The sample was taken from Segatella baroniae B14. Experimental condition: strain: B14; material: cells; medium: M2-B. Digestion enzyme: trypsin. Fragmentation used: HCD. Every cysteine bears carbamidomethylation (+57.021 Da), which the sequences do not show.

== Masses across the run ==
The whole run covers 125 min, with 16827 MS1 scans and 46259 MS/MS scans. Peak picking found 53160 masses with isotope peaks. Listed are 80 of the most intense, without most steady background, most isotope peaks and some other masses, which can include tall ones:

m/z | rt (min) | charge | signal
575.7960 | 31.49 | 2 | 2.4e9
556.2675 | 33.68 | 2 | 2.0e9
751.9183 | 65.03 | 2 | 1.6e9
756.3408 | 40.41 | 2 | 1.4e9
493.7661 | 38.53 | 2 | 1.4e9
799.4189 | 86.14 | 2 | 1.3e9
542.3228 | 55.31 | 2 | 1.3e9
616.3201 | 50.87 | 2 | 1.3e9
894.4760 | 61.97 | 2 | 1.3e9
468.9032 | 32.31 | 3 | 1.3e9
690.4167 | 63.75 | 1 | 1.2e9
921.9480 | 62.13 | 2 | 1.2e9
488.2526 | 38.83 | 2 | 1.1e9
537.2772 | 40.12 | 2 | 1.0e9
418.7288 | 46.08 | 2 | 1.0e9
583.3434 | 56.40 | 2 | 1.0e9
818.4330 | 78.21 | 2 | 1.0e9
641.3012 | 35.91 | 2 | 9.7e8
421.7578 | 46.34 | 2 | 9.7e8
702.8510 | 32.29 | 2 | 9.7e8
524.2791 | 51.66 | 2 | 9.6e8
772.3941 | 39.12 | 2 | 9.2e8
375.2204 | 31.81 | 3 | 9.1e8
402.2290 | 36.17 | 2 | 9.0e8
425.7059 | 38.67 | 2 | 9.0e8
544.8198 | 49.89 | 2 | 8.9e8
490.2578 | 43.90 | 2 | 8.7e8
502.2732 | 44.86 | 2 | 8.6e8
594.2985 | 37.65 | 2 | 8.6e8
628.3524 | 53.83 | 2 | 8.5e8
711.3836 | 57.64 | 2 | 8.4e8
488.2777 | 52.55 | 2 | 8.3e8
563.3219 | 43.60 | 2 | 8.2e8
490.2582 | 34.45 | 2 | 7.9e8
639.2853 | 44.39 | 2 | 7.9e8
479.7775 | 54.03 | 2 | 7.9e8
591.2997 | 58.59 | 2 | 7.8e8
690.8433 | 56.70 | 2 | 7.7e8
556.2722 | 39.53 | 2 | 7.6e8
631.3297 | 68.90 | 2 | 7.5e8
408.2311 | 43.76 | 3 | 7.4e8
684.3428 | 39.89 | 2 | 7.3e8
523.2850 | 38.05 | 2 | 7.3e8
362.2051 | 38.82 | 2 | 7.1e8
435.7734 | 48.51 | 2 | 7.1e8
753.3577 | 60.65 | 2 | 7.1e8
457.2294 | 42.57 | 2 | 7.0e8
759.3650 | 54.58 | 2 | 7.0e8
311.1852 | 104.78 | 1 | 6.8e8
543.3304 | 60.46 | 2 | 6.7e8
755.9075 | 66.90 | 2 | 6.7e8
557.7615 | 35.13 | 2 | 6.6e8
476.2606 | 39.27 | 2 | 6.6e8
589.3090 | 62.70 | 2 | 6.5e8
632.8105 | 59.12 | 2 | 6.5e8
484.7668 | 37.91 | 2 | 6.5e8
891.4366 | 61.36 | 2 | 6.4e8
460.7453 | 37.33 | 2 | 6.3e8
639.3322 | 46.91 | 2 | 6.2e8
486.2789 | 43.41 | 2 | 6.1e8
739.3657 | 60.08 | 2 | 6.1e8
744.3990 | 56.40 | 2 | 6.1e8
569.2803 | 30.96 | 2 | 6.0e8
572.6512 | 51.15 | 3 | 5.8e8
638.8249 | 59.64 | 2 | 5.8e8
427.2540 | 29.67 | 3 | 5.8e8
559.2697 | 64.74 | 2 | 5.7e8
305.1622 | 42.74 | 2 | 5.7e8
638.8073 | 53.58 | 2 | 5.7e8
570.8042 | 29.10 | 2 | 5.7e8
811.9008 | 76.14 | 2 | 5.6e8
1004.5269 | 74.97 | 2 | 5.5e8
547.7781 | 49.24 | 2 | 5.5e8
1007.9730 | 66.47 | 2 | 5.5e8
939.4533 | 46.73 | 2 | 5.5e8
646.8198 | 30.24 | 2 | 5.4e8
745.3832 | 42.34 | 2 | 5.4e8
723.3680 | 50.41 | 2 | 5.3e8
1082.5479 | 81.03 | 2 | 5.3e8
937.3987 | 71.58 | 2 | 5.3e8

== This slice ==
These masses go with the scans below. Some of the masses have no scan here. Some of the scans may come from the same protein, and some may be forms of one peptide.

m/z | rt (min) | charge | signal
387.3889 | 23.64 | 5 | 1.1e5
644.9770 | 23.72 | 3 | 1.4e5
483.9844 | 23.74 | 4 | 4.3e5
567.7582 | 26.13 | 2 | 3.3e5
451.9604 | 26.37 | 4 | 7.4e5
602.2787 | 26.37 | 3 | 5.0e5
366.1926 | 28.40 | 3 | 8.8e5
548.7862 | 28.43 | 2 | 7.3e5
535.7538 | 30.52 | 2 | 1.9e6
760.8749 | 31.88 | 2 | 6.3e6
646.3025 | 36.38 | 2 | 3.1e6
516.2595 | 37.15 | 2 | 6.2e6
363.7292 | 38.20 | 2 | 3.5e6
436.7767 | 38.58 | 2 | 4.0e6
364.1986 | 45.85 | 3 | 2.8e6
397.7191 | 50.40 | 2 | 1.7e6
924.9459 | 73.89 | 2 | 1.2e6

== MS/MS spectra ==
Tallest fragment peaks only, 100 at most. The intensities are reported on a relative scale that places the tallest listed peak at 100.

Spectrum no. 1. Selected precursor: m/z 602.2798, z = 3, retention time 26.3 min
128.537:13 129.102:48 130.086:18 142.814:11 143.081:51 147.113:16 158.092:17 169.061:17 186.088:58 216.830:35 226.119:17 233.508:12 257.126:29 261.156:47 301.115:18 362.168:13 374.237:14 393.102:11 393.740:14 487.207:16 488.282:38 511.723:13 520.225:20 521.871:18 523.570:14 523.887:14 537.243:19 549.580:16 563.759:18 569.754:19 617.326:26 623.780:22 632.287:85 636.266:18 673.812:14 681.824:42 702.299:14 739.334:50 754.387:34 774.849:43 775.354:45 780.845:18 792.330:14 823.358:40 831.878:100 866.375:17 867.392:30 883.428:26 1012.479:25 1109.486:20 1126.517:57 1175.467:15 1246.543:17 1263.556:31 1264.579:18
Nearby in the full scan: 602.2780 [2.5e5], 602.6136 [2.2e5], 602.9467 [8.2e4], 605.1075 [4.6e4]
Shortlist:
  AANADVHNEEHENLNK	99%
From: Uncharacterized protein (PBR_0747, D8DT66, Segatella baroniae)
Annotated peaks:
  147.113 y1
  261.156 y2
  374.237 y3
  488.282 y4
  617.326 y5
  754.387 y6
  883.428 y7
  1012.479 y8
  1126.517 y9
  563.759 y9++
  1263.556 y10
  632.287 y10++
  681.824 y11++
  739.334 y12++
  774.849 y13++
  831.878 y14++
  867.392 y15++
  143.081 b2
  257.126 b3
  129.102 y1-H2O
  130.086 y1-NH3
  1109.486 y9-NH3
  1246.543 y10-NH3
  623.780 y10-NH3++
  823.358 y14-NH3++
  775.354 b8-H2O
  158.092 int AN-CO
  186.088 int AN
  301.115 int NAD

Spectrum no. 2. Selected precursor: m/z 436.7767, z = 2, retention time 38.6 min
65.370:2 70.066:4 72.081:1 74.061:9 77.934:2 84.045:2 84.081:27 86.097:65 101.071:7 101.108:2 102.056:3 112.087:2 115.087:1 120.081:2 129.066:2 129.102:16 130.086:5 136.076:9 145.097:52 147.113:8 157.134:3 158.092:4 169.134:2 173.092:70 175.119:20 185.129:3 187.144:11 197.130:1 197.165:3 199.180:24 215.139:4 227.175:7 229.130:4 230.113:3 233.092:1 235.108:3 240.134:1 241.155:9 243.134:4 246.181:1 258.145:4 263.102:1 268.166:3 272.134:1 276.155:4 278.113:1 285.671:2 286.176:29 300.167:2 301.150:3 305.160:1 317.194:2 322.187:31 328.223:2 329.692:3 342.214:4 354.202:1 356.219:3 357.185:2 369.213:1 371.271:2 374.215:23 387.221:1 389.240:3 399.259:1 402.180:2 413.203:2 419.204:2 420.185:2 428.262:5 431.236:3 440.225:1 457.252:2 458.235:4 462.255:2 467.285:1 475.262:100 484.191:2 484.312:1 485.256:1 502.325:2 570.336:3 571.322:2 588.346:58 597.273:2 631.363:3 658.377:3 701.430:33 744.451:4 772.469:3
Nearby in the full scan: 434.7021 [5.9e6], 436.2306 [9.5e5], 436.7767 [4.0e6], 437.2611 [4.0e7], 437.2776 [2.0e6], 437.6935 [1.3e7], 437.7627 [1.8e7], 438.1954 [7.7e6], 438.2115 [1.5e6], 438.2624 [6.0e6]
Shortlist:
  KLEIIEK	90%
From: Uncharacterized protein (PBR_0747, D8DT66, Segatella baroniae)
Annotated peaks:
  147.113 y1
  276.155 y2
  389.240 y3
  502.325 y4
  631.363 y5
  744.451 y6
  484.312 b4
  129.102 y1-H2O
  130.086 y1-NH3
  258.145 y2-H2O
  354.202 b3-NH3
  467.285 b4-NH3
  101.108 a1
  428.262 prec-NH3++
  84.045 immonium E-H2O
  84.081 immonium K-NH3
  86.097 immonium L/I
  102.056 immonium E
Likely interfering peptide: TALITGAAR, 2+, precursor 437.26. Ions: b2 173.092, y1 175.119, b3 286.176, y3 317.194, y4 374.215, b4 399.259, y5 475.262, y6 588.346, y7 701.430, y8 772.469

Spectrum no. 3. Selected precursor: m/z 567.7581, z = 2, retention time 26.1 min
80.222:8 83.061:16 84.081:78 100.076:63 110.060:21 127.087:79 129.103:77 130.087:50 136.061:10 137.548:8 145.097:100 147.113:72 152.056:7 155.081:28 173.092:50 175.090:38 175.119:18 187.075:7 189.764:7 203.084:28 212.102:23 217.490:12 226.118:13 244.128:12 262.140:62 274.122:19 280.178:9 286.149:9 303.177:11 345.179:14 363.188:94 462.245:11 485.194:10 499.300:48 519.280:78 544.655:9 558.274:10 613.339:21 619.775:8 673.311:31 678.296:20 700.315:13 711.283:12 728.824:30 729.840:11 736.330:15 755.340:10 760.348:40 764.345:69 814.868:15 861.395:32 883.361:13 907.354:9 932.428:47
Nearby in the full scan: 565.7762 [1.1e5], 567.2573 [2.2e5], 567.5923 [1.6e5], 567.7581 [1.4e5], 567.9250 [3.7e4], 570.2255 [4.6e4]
Shortlist:
  AMATSPDEANK	99%
From: Uncharacterized protein (PBR_0747, D8DT66, Segatella baroniae)
Annotated peaks:
  147.113 y1
  673.311 y6
  760.348 y7
  861.395 y8
  932.428 y9
  203.084 b2
  274.122 b3
  129.103 y1-H2O
  130.087 y1-NH3
  244.128 y2-NH3
  175.090 a2
  84.081 immonium K-NH3

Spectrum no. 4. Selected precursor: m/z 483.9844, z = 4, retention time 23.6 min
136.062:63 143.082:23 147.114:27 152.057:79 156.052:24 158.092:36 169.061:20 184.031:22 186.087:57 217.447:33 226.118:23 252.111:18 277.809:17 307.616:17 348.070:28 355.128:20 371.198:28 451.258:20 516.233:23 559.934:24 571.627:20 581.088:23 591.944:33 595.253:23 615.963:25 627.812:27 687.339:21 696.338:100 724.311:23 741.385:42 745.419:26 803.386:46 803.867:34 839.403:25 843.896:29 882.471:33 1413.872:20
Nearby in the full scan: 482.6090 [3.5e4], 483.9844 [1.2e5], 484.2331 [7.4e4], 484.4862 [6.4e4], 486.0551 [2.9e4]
Relative to scan 1, the neutral mass is about 128.09 Da heavier. Recurring here: scan 1's b2 and y1. Moved by the same mass, divided by the ion's charge: scan 1's y5 to 745.419 (y6 here), y6 to 882.471 (y7 here), y9++ to 627.812 (y10++ here), y10++ to 696.338 (y11++ here), y12++ to 803.386 (y13++ here).
Shortlist:
  AANADVHNEEHENLNKK	90%
From: Uncharacterized protein (PBR_0747, D8DT66, Segatella baroniae)
Annotated peaks:
  147.114 y1
  745.419 y6
  882.471 y7
  627.812 y10++
  696.338 y11++
  803.386 y13++
  143.082 b2
  687.339 y11-H2O++

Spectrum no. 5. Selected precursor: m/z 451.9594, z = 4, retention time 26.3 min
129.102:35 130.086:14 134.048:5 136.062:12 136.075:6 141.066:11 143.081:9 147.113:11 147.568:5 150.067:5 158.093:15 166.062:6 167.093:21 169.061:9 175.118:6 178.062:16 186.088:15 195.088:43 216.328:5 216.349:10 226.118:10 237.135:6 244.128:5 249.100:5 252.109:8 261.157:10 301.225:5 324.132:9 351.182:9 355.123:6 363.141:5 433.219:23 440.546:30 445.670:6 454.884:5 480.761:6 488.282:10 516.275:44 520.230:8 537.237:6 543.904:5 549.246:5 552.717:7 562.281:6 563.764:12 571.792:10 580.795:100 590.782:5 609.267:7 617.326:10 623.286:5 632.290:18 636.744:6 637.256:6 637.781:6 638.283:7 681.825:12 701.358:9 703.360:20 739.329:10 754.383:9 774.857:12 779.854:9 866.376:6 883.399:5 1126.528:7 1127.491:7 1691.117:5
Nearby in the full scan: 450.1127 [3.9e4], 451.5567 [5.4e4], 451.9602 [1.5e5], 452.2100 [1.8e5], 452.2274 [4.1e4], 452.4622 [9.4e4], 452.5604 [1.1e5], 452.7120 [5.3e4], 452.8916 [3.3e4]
The same neutral mass as scan 1, in a different charge state and at about the same time. The peaks in common include that scan's y5, y6, y9, y9++, y10++, y11++, y12++ and y13++.
Shortlist:
  AANADVHNEEHENLNK	99%
From: Uncharacterized protein (PBR_0747, D8DT66, Segatella baroniae)
Annotated peaks:
  147.113 y1
  261.157 y2
  488.282 y4
  617.326 y5
  754.383 y6
  1126.528 y9
  563.764 y9++
  632.290 y10++
  681.825 y11++
  454.884 y11+++
  739.329 y12++
  774.857 y13++
  143.081 b2
  129.102 y1-H2O
  130.086 y1-NH3
  244.128 y2-NH3
  433.219 y7-H2O++
  623.286 y10-H2O++

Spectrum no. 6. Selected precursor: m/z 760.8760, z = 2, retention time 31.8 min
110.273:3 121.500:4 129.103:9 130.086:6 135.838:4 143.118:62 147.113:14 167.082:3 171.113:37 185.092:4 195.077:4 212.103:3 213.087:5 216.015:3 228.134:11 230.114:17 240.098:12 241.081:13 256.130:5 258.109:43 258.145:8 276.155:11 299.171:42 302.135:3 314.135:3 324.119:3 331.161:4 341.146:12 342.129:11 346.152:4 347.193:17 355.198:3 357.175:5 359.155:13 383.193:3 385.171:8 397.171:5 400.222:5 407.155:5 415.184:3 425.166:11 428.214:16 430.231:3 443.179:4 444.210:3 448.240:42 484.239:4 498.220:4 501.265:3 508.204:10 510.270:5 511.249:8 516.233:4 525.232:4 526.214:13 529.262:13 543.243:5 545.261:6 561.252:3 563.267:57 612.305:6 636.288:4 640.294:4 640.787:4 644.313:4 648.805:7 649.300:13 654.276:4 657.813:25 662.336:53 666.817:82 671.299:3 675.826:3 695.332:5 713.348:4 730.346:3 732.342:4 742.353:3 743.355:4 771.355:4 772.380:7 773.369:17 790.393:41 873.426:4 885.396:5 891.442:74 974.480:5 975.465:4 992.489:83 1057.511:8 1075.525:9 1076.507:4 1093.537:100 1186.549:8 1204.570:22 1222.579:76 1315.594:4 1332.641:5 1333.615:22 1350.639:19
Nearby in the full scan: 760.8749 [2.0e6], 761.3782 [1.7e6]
Shortlist:
  AVQETTTQVDTAEK	99%
From: Uncharacterized protein (PBR_0747, D8DT66, Segatella baroniae)
Annotated peaks:
  147.113 y1
  276.155 y2
  347.193 y3
  448.240 y4
  563.267 y5
  662.336 y6
  790.393 y7
  891.442 y8
  992.489 y9
  1093.537 y10
  1222.579 y11
  1350.639 y12
  675.826 y12++
  171.113 b2
  299.171 b3
  428.214 b4
  529.262 b5
  129.103 y1-H2O
  130.086 y1-NH3
  258.145 y2-H2O
  430.231 y4-H2O
  545.261 y5-H2O
  772.380 y7-H2O
  773.369 y7-NH3
  873.426 y8-H2O
  974.480 y9-H2O
  975.465 y9-NH3
  1075.525 y10-H2O
  1076.507 y10-NH3
  1204.570 y11-H2O
  1333.615 y12-NH3
  666.817 y12-H2O++
  511.249 b5-H2O
  713.348 b7-H2O
  143.118 a2
  400.222 a4
  501.265 a5
  212.103 int TQ-H2O
  228.134 int VQ
  230.114 int TQ
  240.098 int QE-H2O
  258.109 int QE
  302.135 int TAE
  331.161 int TTQ
  341.146 int QET-H2O
  357.175 int VQE
  359.155 int QET
  444.210 int TQVD

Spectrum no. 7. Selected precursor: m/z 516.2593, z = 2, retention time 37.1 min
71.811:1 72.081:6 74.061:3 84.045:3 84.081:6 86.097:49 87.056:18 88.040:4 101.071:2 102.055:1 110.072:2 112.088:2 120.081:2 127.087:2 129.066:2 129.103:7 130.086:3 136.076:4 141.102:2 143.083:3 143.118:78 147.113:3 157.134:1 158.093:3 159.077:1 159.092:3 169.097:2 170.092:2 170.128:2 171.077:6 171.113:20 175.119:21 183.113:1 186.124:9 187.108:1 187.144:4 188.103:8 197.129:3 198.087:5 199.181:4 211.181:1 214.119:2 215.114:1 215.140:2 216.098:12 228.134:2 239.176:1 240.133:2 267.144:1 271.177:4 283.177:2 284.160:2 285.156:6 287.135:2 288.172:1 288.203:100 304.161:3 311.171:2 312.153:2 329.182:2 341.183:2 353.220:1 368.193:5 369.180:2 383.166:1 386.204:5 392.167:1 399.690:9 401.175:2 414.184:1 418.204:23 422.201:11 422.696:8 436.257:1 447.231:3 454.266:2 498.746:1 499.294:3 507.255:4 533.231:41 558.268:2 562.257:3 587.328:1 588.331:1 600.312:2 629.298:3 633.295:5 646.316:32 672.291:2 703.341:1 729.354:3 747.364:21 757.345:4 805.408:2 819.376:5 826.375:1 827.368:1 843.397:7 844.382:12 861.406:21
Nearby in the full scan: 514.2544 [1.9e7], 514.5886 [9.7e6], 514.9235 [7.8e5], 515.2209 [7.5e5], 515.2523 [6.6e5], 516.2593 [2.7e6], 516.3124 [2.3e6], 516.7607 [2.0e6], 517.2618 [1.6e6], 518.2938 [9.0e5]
Shortlist:
  GLNTLDNER	99%
From: Uncharacterized protein (PBR_0747, D8DT66, Segatella baroniae)
Annotated peaks:
  175.119 y1
  304.161 y2
  418.204 y3
  533.231 y4
  646.316 y5
  747.364 y6
  861.406 y7
  171.113 b2
  285.156 b3
  386.204 b4
  158.093 y1-NH3
  287.135 y2-NH3
  401.175 y3-NH3
  729.354 y6-H2O
  843.397 y7-H2O
  844.382 y7-NH3
  422.201 y7-H2O++
  422.696 y7-NH3++
  267.144 b3-H2O
  368.193 b4-H2O
  369.180 b4-NH3
  143.118 a2
  507.255 prec-H2O++
  187.144 int TL-CO
  188.103 int NT-CO
  197.129 int TL-H2O
  198.087 int NT-H2O
  215.140 int TL
  216.098 int NT
  228.134 int LN
  311.171 int LNT-H2O
  329.182 int LNT
  74.061 immonium T
  84.045 immonium E-H2O
  86.097 immonium L/I
  87.056 immonium N
  88.040 immonium D
  102.055 immonium E
  112.088 immonium R-NH3
Likely interfering peptide: NVWADNTGR, 2+, precursor 516.74. Ions: b2 214.119, y4 447.231, y5 562.257, y6 633.295, y7 819.376

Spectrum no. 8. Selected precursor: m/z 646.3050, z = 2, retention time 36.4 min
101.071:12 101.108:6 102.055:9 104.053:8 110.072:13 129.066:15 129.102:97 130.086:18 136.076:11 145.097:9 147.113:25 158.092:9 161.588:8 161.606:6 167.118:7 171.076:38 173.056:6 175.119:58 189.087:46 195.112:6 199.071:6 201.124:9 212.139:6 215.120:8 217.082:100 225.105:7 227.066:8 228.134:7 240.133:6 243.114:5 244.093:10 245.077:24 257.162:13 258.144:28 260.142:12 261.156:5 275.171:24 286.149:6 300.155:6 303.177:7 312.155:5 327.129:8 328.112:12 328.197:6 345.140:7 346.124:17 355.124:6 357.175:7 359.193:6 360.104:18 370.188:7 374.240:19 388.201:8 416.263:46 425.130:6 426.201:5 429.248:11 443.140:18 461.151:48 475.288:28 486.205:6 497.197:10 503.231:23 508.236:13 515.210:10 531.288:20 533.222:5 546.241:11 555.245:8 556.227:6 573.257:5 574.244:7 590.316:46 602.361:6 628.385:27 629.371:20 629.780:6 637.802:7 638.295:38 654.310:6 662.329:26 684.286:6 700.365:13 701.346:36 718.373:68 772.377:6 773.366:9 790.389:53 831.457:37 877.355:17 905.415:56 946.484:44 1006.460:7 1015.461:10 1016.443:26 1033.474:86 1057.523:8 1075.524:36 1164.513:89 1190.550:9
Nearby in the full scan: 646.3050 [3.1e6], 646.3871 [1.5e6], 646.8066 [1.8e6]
Shortlist:
  TDEDIQDTVQK	99%
From: Uncharacterized protein (PBR_0747, D8DT66, Segatella baroniae)
Annotated peaks:
  147.113 y1
  275.171 y2
  374.240 y3
  475.288 y4
  590.316 y5
  718.373 y6
  831.457 y7
  946.484 y8
  1075.524 y9
  1190.550 y10
  217.082 b2
  346.124 b3
  461.151 b4
  129.102 y1-H2O
  130.086 y1-NH3
  257.162 y2-H2O
  258.144 y2-NH3
  700.365 y6-H2O
  701.346 y6-NH3
  1057.523 y9-H2O
  199.071 b2-H2O
  328.112 b3-H2O
  443.140 b4-H2O
  556.227 b5-H2O
  684.286 b6-H2O
  189.087 a2
  327.129 int QDT-H2O
  345.140 int QDT
  357.175 int DIQ
  360.104 int DED
  101.071 immonium Q
  101.108 immonium K
  102.055 immonium E

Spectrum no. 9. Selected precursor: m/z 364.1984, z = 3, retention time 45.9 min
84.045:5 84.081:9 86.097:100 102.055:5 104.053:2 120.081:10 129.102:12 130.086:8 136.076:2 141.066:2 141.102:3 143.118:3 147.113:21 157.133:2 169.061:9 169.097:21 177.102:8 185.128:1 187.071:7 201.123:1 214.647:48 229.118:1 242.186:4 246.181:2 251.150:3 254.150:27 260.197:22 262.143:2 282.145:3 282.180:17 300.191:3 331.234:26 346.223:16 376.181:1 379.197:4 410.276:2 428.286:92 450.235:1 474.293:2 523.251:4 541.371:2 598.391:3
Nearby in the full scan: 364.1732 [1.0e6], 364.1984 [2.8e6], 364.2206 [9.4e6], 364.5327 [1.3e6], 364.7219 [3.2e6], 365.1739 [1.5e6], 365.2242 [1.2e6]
Shortlist:
  LKDEMDLVK	99%
From: Uncharacterized protein (PBR_0747, D8DT66, Segatella baroniae)
Annotated peaks:
  147.113 y1
  246.181 y2
  474.293 y4
  242.186 b2
  129.102 y1-H2O
  130.086 y1-NH3
  84.045 immonium E-H2O
  84.081 immonium K-NH3
  86.097 immonium L/I
  102.055 immonium E
  104.053 immonium M

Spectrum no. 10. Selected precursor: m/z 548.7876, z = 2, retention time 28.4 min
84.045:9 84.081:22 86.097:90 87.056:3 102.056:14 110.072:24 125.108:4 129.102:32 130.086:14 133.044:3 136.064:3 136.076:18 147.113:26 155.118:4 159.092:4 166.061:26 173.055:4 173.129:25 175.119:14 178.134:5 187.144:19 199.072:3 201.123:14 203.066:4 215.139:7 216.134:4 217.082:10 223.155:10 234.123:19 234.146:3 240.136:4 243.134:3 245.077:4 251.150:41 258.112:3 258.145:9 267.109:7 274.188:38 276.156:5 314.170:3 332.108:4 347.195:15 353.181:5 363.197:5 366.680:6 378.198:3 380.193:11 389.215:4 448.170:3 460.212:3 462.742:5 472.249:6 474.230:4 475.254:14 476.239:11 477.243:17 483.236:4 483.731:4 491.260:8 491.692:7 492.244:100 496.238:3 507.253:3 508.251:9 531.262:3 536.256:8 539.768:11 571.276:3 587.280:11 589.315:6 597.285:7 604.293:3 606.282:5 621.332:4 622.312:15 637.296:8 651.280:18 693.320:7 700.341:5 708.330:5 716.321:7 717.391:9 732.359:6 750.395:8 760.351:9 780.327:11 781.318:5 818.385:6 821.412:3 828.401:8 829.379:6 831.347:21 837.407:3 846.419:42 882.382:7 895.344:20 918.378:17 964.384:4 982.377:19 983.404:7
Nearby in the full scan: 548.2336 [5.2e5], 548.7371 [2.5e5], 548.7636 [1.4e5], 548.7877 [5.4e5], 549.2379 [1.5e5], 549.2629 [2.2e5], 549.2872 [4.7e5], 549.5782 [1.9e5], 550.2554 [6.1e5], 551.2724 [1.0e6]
Shortlist:
  IHEQIEAEK	99%
From: Uncharacterized protein (PBR_0747, D8DT66, Segatella baroniae)
Annotated peaks:
  147.113 y1
  276.156 y2
  347.195 y3
  476.239 y4
  589.315 y5
  846.419 y7
  492.244 y8++
  251.150 b2
  380.193 b3
  508.251 b4
  621.332 b5
  821.412 b7
  129.102 y1-H2O
  130.086 y1-NH3
  258.145 y2-H2O
  828.401 y7-H2O
  483.236 y8-H2O++
  483.731 y8-NH3++
  732.359 b6-H2O
  223.155 a2
  215.139 int IE-CO
  243.134 int IE
  267.109 int HE
  314.170 int IEA
  84.045 immonium E-H2O
  84.081 immonium K-NH3
  86.097 immonium L/I
  102.056 immonium E
  110.072 immonium H
Likely interfering peptide: LSDEDM(ox)DVR, 2+, precursor 548.23. Ions: y1 175.119, b2 201.123, y2 274.188, y3 389.215, y5 651.280, y7 895.344, y8 982.377

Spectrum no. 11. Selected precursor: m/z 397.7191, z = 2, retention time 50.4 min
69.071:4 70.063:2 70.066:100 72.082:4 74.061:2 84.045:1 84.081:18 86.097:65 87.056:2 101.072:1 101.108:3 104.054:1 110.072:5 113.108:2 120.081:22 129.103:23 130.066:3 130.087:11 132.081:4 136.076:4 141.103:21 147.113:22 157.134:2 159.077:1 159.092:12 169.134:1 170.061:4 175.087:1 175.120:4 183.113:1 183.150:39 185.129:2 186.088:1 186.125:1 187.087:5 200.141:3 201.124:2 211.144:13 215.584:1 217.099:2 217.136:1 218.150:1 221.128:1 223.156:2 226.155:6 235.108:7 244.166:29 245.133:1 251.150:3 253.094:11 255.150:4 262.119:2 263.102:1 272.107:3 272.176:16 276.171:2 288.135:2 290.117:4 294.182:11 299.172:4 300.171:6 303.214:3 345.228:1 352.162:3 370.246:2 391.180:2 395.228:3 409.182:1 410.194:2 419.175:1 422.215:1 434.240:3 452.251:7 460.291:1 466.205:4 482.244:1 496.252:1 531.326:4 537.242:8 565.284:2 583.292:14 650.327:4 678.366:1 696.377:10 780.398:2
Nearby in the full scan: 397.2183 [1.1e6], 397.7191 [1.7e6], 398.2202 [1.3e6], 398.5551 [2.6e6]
Shortlist: no peptide assigned

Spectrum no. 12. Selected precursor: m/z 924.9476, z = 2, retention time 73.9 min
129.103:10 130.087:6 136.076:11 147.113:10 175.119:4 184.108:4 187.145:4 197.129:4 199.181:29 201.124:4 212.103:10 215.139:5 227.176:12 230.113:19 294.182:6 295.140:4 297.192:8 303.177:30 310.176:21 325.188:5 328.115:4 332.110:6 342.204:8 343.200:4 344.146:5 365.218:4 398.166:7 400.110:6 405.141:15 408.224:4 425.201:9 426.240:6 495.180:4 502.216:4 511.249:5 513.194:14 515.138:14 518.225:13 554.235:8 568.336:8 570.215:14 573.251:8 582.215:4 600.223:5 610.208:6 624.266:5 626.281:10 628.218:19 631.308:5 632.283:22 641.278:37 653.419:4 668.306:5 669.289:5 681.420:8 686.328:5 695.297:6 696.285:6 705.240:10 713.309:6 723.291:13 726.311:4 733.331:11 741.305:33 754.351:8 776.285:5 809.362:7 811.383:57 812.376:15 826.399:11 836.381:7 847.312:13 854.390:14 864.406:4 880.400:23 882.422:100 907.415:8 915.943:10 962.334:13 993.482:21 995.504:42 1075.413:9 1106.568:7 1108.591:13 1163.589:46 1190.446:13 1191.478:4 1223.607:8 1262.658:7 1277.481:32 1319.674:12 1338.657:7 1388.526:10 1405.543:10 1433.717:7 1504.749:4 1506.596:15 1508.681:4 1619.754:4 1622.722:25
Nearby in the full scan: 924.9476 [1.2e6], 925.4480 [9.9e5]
Shortlist: no confident match

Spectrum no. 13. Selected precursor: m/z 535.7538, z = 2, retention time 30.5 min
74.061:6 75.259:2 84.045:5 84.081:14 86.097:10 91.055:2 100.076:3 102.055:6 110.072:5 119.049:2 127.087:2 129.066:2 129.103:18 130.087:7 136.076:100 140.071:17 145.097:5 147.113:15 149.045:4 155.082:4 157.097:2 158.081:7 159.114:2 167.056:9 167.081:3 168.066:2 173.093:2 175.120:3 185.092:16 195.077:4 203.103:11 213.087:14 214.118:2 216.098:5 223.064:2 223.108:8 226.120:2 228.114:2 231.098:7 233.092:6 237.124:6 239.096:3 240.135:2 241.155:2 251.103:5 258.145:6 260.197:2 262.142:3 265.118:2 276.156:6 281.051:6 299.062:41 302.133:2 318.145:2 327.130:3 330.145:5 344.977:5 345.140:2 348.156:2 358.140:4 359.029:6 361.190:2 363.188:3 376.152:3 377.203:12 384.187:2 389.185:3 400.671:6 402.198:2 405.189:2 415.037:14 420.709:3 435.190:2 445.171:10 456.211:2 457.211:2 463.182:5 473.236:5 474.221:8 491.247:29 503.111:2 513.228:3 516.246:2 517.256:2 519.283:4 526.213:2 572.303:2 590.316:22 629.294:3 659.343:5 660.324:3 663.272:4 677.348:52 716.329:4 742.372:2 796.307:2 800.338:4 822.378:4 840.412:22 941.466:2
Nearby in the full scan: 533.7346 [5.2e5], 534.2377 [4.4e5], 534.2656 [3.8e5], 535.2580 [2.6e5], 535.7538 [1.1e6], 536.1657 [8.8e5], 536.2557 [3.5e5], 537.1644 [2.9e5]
Shortlist:
  ETYSVNTEK	99%
From: Uncharacterized protein (PBR_0747, D8DT66, Segatella baroniae)
Annotated peaks:
  147.113 y1
  276.156 y2
  377.203 y3
  491.247 y4
  590.316 y5
  677.348 y6
  840.412 y7
  420.709 y7++
  941.466 y8
  231.098 b2
  129.103 y1-H2O
  130.087 y1-NH3
  258.145 y2-H2O
  473.236 y4-H2O
  474.221 y4-NH3
  237.124 y4-H2O++
  572.303 y5-H2O
  659.343 y6-H2O
  660.324 y6-NH3
  213.087 b2-H2O
  376.152 b3-H2O
  463.182 b4-H2O
  102.055 a1
  203.103 a2
  214.118 int VN
  216.098 int NT
  223.108 int YS-CO
  233.092 int YS-H2O
  251.103 int YS
  265.118 int TY
  327.130 int NTE-H2O
  345.140 int NTE
  402.198 int SVNT
  74.061 immonium T
  84.045 immonium E-H2O
  84.081 immonium K-NH3
  136.076 immonium Y

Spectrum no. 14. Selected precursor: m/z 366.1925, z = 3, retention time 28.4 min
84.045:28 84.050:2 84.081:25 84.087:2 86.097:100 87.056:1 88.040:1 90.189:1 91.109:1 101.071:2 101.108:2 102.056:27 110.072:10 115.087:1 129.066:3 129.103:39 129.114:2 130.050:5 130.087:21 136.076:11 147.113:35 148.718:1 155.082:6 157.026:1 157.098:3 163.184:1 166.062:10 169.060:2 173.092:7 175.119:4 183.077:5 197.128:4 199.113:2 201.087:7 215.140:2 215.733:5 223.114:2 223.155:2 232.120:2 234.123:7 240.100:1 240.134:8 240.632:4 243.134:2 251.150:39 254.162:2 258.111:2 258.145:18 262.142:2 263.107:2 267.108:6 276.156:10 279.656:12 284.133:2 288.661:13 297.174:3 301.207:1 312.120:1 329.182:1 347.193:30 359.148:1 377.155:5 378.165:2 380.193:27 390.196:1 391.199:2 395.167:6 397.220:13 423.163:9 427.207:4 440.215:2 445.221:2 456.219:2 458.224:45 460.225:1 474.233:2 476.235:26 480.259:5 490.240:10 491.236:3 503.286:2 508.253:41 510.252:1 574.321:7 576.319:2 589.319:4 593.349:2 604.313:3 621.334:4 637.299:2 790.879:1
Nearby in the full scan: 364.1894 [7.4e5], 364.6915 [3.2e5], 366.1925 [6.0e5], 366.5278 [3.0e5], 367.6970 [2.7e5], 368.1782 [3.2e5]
Same neutral mass as scan 10, in a different charge state and at about the same time. Shared peaks include scan 10's b3, b4, b5, y1, y2, y3, y4 and y5.
Shortlist:
  IHEQIEAEK	99%
From: Uncharacterized protein (PBR_0747, D8DT66, Segatella baroniae)
Annotated peaks:
  147.113 y1
  276.156 y2
  347.193 y3
  476.235 y4
  589.319 y5
  251.150 b2
  380.193 b3
  508.253 b4
  621.334 b5
  129.103 y1-H2O
  130.087 y1-NH3
  258.145 y2-H2O
  329.182 y3-H2O
  458.224 y4-H2O
  490.240 b4-H2O
  604.313 b5-NH3
  223.155 a2
  480.259 a4
  173.092 int EA-CO
  183.077 int EA-H2O
  201.087 int EA
  215.140 int IE-CO
  240.100 int EQ-H2O
  243.134 int IE
  258.111 int EQ
  267.108 int HE
  377.155 int HEQ-H2O
  395.167 int HEQ
  84.045 immonium E-H2O
  84.081 immonium K-NH3
  86.097 immonium L/I
  101.071 immonium Q
  101.108 immonium K
  102.056 immonium E
  110.072 immonium H

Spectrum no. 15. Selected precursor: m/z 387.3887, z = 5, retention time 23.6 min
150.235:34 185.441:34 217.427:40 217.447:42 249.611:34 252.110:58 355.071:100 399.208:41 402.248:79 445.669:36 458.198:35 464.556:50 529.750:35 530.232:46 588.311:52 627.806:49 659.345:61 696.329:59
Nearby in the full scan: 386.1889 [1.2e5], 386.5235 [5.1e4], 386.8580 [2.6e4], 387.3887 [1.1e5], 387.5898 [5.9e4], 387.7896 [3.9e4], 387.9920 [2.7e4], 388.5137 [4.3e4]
Shortlist:
  AANADVHNEEHENLNKK	55%
From: Uncharacterized protein (PBR_0747, D8DT66, Segatella baroniae), if the peptide is right
Annotated peaks:
  627.806 y10++
  696.329 y11++
  464.556 y11+++

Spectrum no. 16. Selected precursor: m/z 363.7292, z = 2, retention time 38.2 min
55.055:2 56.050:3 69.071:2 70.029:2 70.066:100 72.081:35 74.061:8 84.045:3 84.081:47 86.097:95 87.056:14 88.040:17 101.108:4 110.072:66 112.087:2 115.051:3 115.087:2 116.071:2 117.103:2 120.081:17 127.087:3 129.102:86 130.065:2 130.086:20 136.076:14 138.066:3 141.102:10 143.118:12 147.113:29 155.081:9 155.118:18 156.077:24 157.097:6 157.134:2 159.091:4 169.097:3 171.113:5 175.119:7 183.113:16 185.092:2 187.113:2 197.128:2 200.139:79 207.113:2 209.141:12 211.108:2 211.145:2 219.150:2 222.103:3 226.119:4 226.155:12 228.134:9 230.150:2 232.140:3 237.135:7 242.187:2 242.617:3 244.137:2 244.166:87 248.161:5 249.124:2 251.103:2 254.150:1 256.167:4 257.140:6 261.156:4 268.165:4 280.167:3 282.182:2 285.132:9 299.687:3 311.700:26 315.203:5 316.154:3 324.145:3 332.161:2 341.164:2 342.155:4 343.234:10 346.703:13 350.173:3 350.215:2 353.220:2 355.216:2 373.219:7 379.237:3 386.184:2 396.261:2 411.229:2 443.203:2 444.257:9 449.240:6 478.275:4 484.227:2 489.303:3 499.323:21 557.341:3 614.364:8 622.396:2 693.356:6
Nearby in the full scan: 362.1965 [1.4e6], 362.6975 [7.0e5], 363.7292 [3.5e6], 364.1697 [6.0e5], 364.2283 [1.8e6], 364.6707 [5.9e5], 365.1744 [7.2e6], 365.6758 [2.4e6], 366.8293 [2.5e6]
Shortlist:
  NIGVVPK	90%
From: Uncharacterized protein (PBR_0747, D8DT66, Segatella baroniae)
Annotated peaks:
  147.113 y1
  244.166 y2
  343.234 y3
  499.323 y5
  228.134 b2
  129.102 y1-H2O
  130.086 y1-NH3
  226.155 y2-H2O
  211.108 b2-NH3
  87.056 a1
  200.139 a2
  355.216 prec-NH3++
  157.097 int GV
  197.128 int VP
  256.167 int GVV
  353.220 int GVVP
  70.066 immonium P
  72.081 immonium V
  84.081 immonium K-NH3
  86.097 immonium L/I
  101.108 immonium K
Likely interfering peptide: LGIAPTR, 2+, precursor 364.23. Ions: b2 171.113, y1 175.119, y3 373.219, y4 444.257, y5 557.341, y6 614.364

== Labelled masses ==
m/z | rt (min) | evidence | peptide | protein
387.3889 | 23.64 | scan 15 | AANADVHNEEHENLNKK (uncertain) | Uncharacterized protein (D8DT66), if the peptide is right
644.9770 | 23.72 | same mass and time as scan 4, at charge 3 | AANADVHNEEHENLNKK | Uncharacterized protein (D8DT66)
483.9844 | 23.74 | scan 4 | AANADVHNEEHENLNKK | Uncharacterized protein (D8DT66)
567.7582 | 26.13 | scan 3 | AMATSPDEANK | Uncharacterized protein (D8DT66)
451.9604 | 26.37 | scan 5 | AANADVHNEEHENLNK | Uncharacterized protein (D8DT66)
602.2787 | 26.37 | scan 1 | AANADVHNEEHENLNK | Uncharacterized protein (D8DT66)
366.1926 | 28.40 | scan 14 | IHEQIEAEK | Uncharacterized protein (D8DT66)
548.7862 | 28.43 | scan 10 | IHEQIEAEK | Uncharacterized protein (D8DT66)
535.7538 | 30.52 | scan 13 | ETYSVNTEK | Uncharacterized protein (D8DT66)
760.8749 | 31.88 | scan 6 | AVQETTTQVDTAEK | Uncharacterized protein (D8DT66)
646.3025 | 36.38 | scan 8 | TDEDIQDTVQK | Uncharacterized protein (D8DT66)
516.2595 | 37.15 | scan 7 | GLNTLDNER | Uncharacterized protein (D8DT66)
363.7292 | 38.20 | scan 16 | NIGVVPK | Uncharacterized protein (D8DT66)
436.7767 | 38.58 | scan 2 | KLEIIEK | Uncharacterized protein (D8DT66)
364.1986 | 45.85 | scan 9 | LKDEMDLVK | Uncharacterized protein (D8DT66)
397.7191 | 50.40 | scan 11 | unknown | -
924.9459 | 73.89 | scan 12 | unknown | -

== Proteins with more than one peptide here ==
- Scans 1, 2, 3, 4, 5, 6, 7, 8, 9, 10, 13, 14 and 16: 11 peptides of Uncharacterized protein (PBR_0747, D8DT66, Segatella baroniae). These scans cover residues 19-32, 133-141, 148-154, 157-167, 376-384, 417-423, 446-462, 476-486, 543-551 and 596-604 of its 617 residues. Scan 15 may belong here too.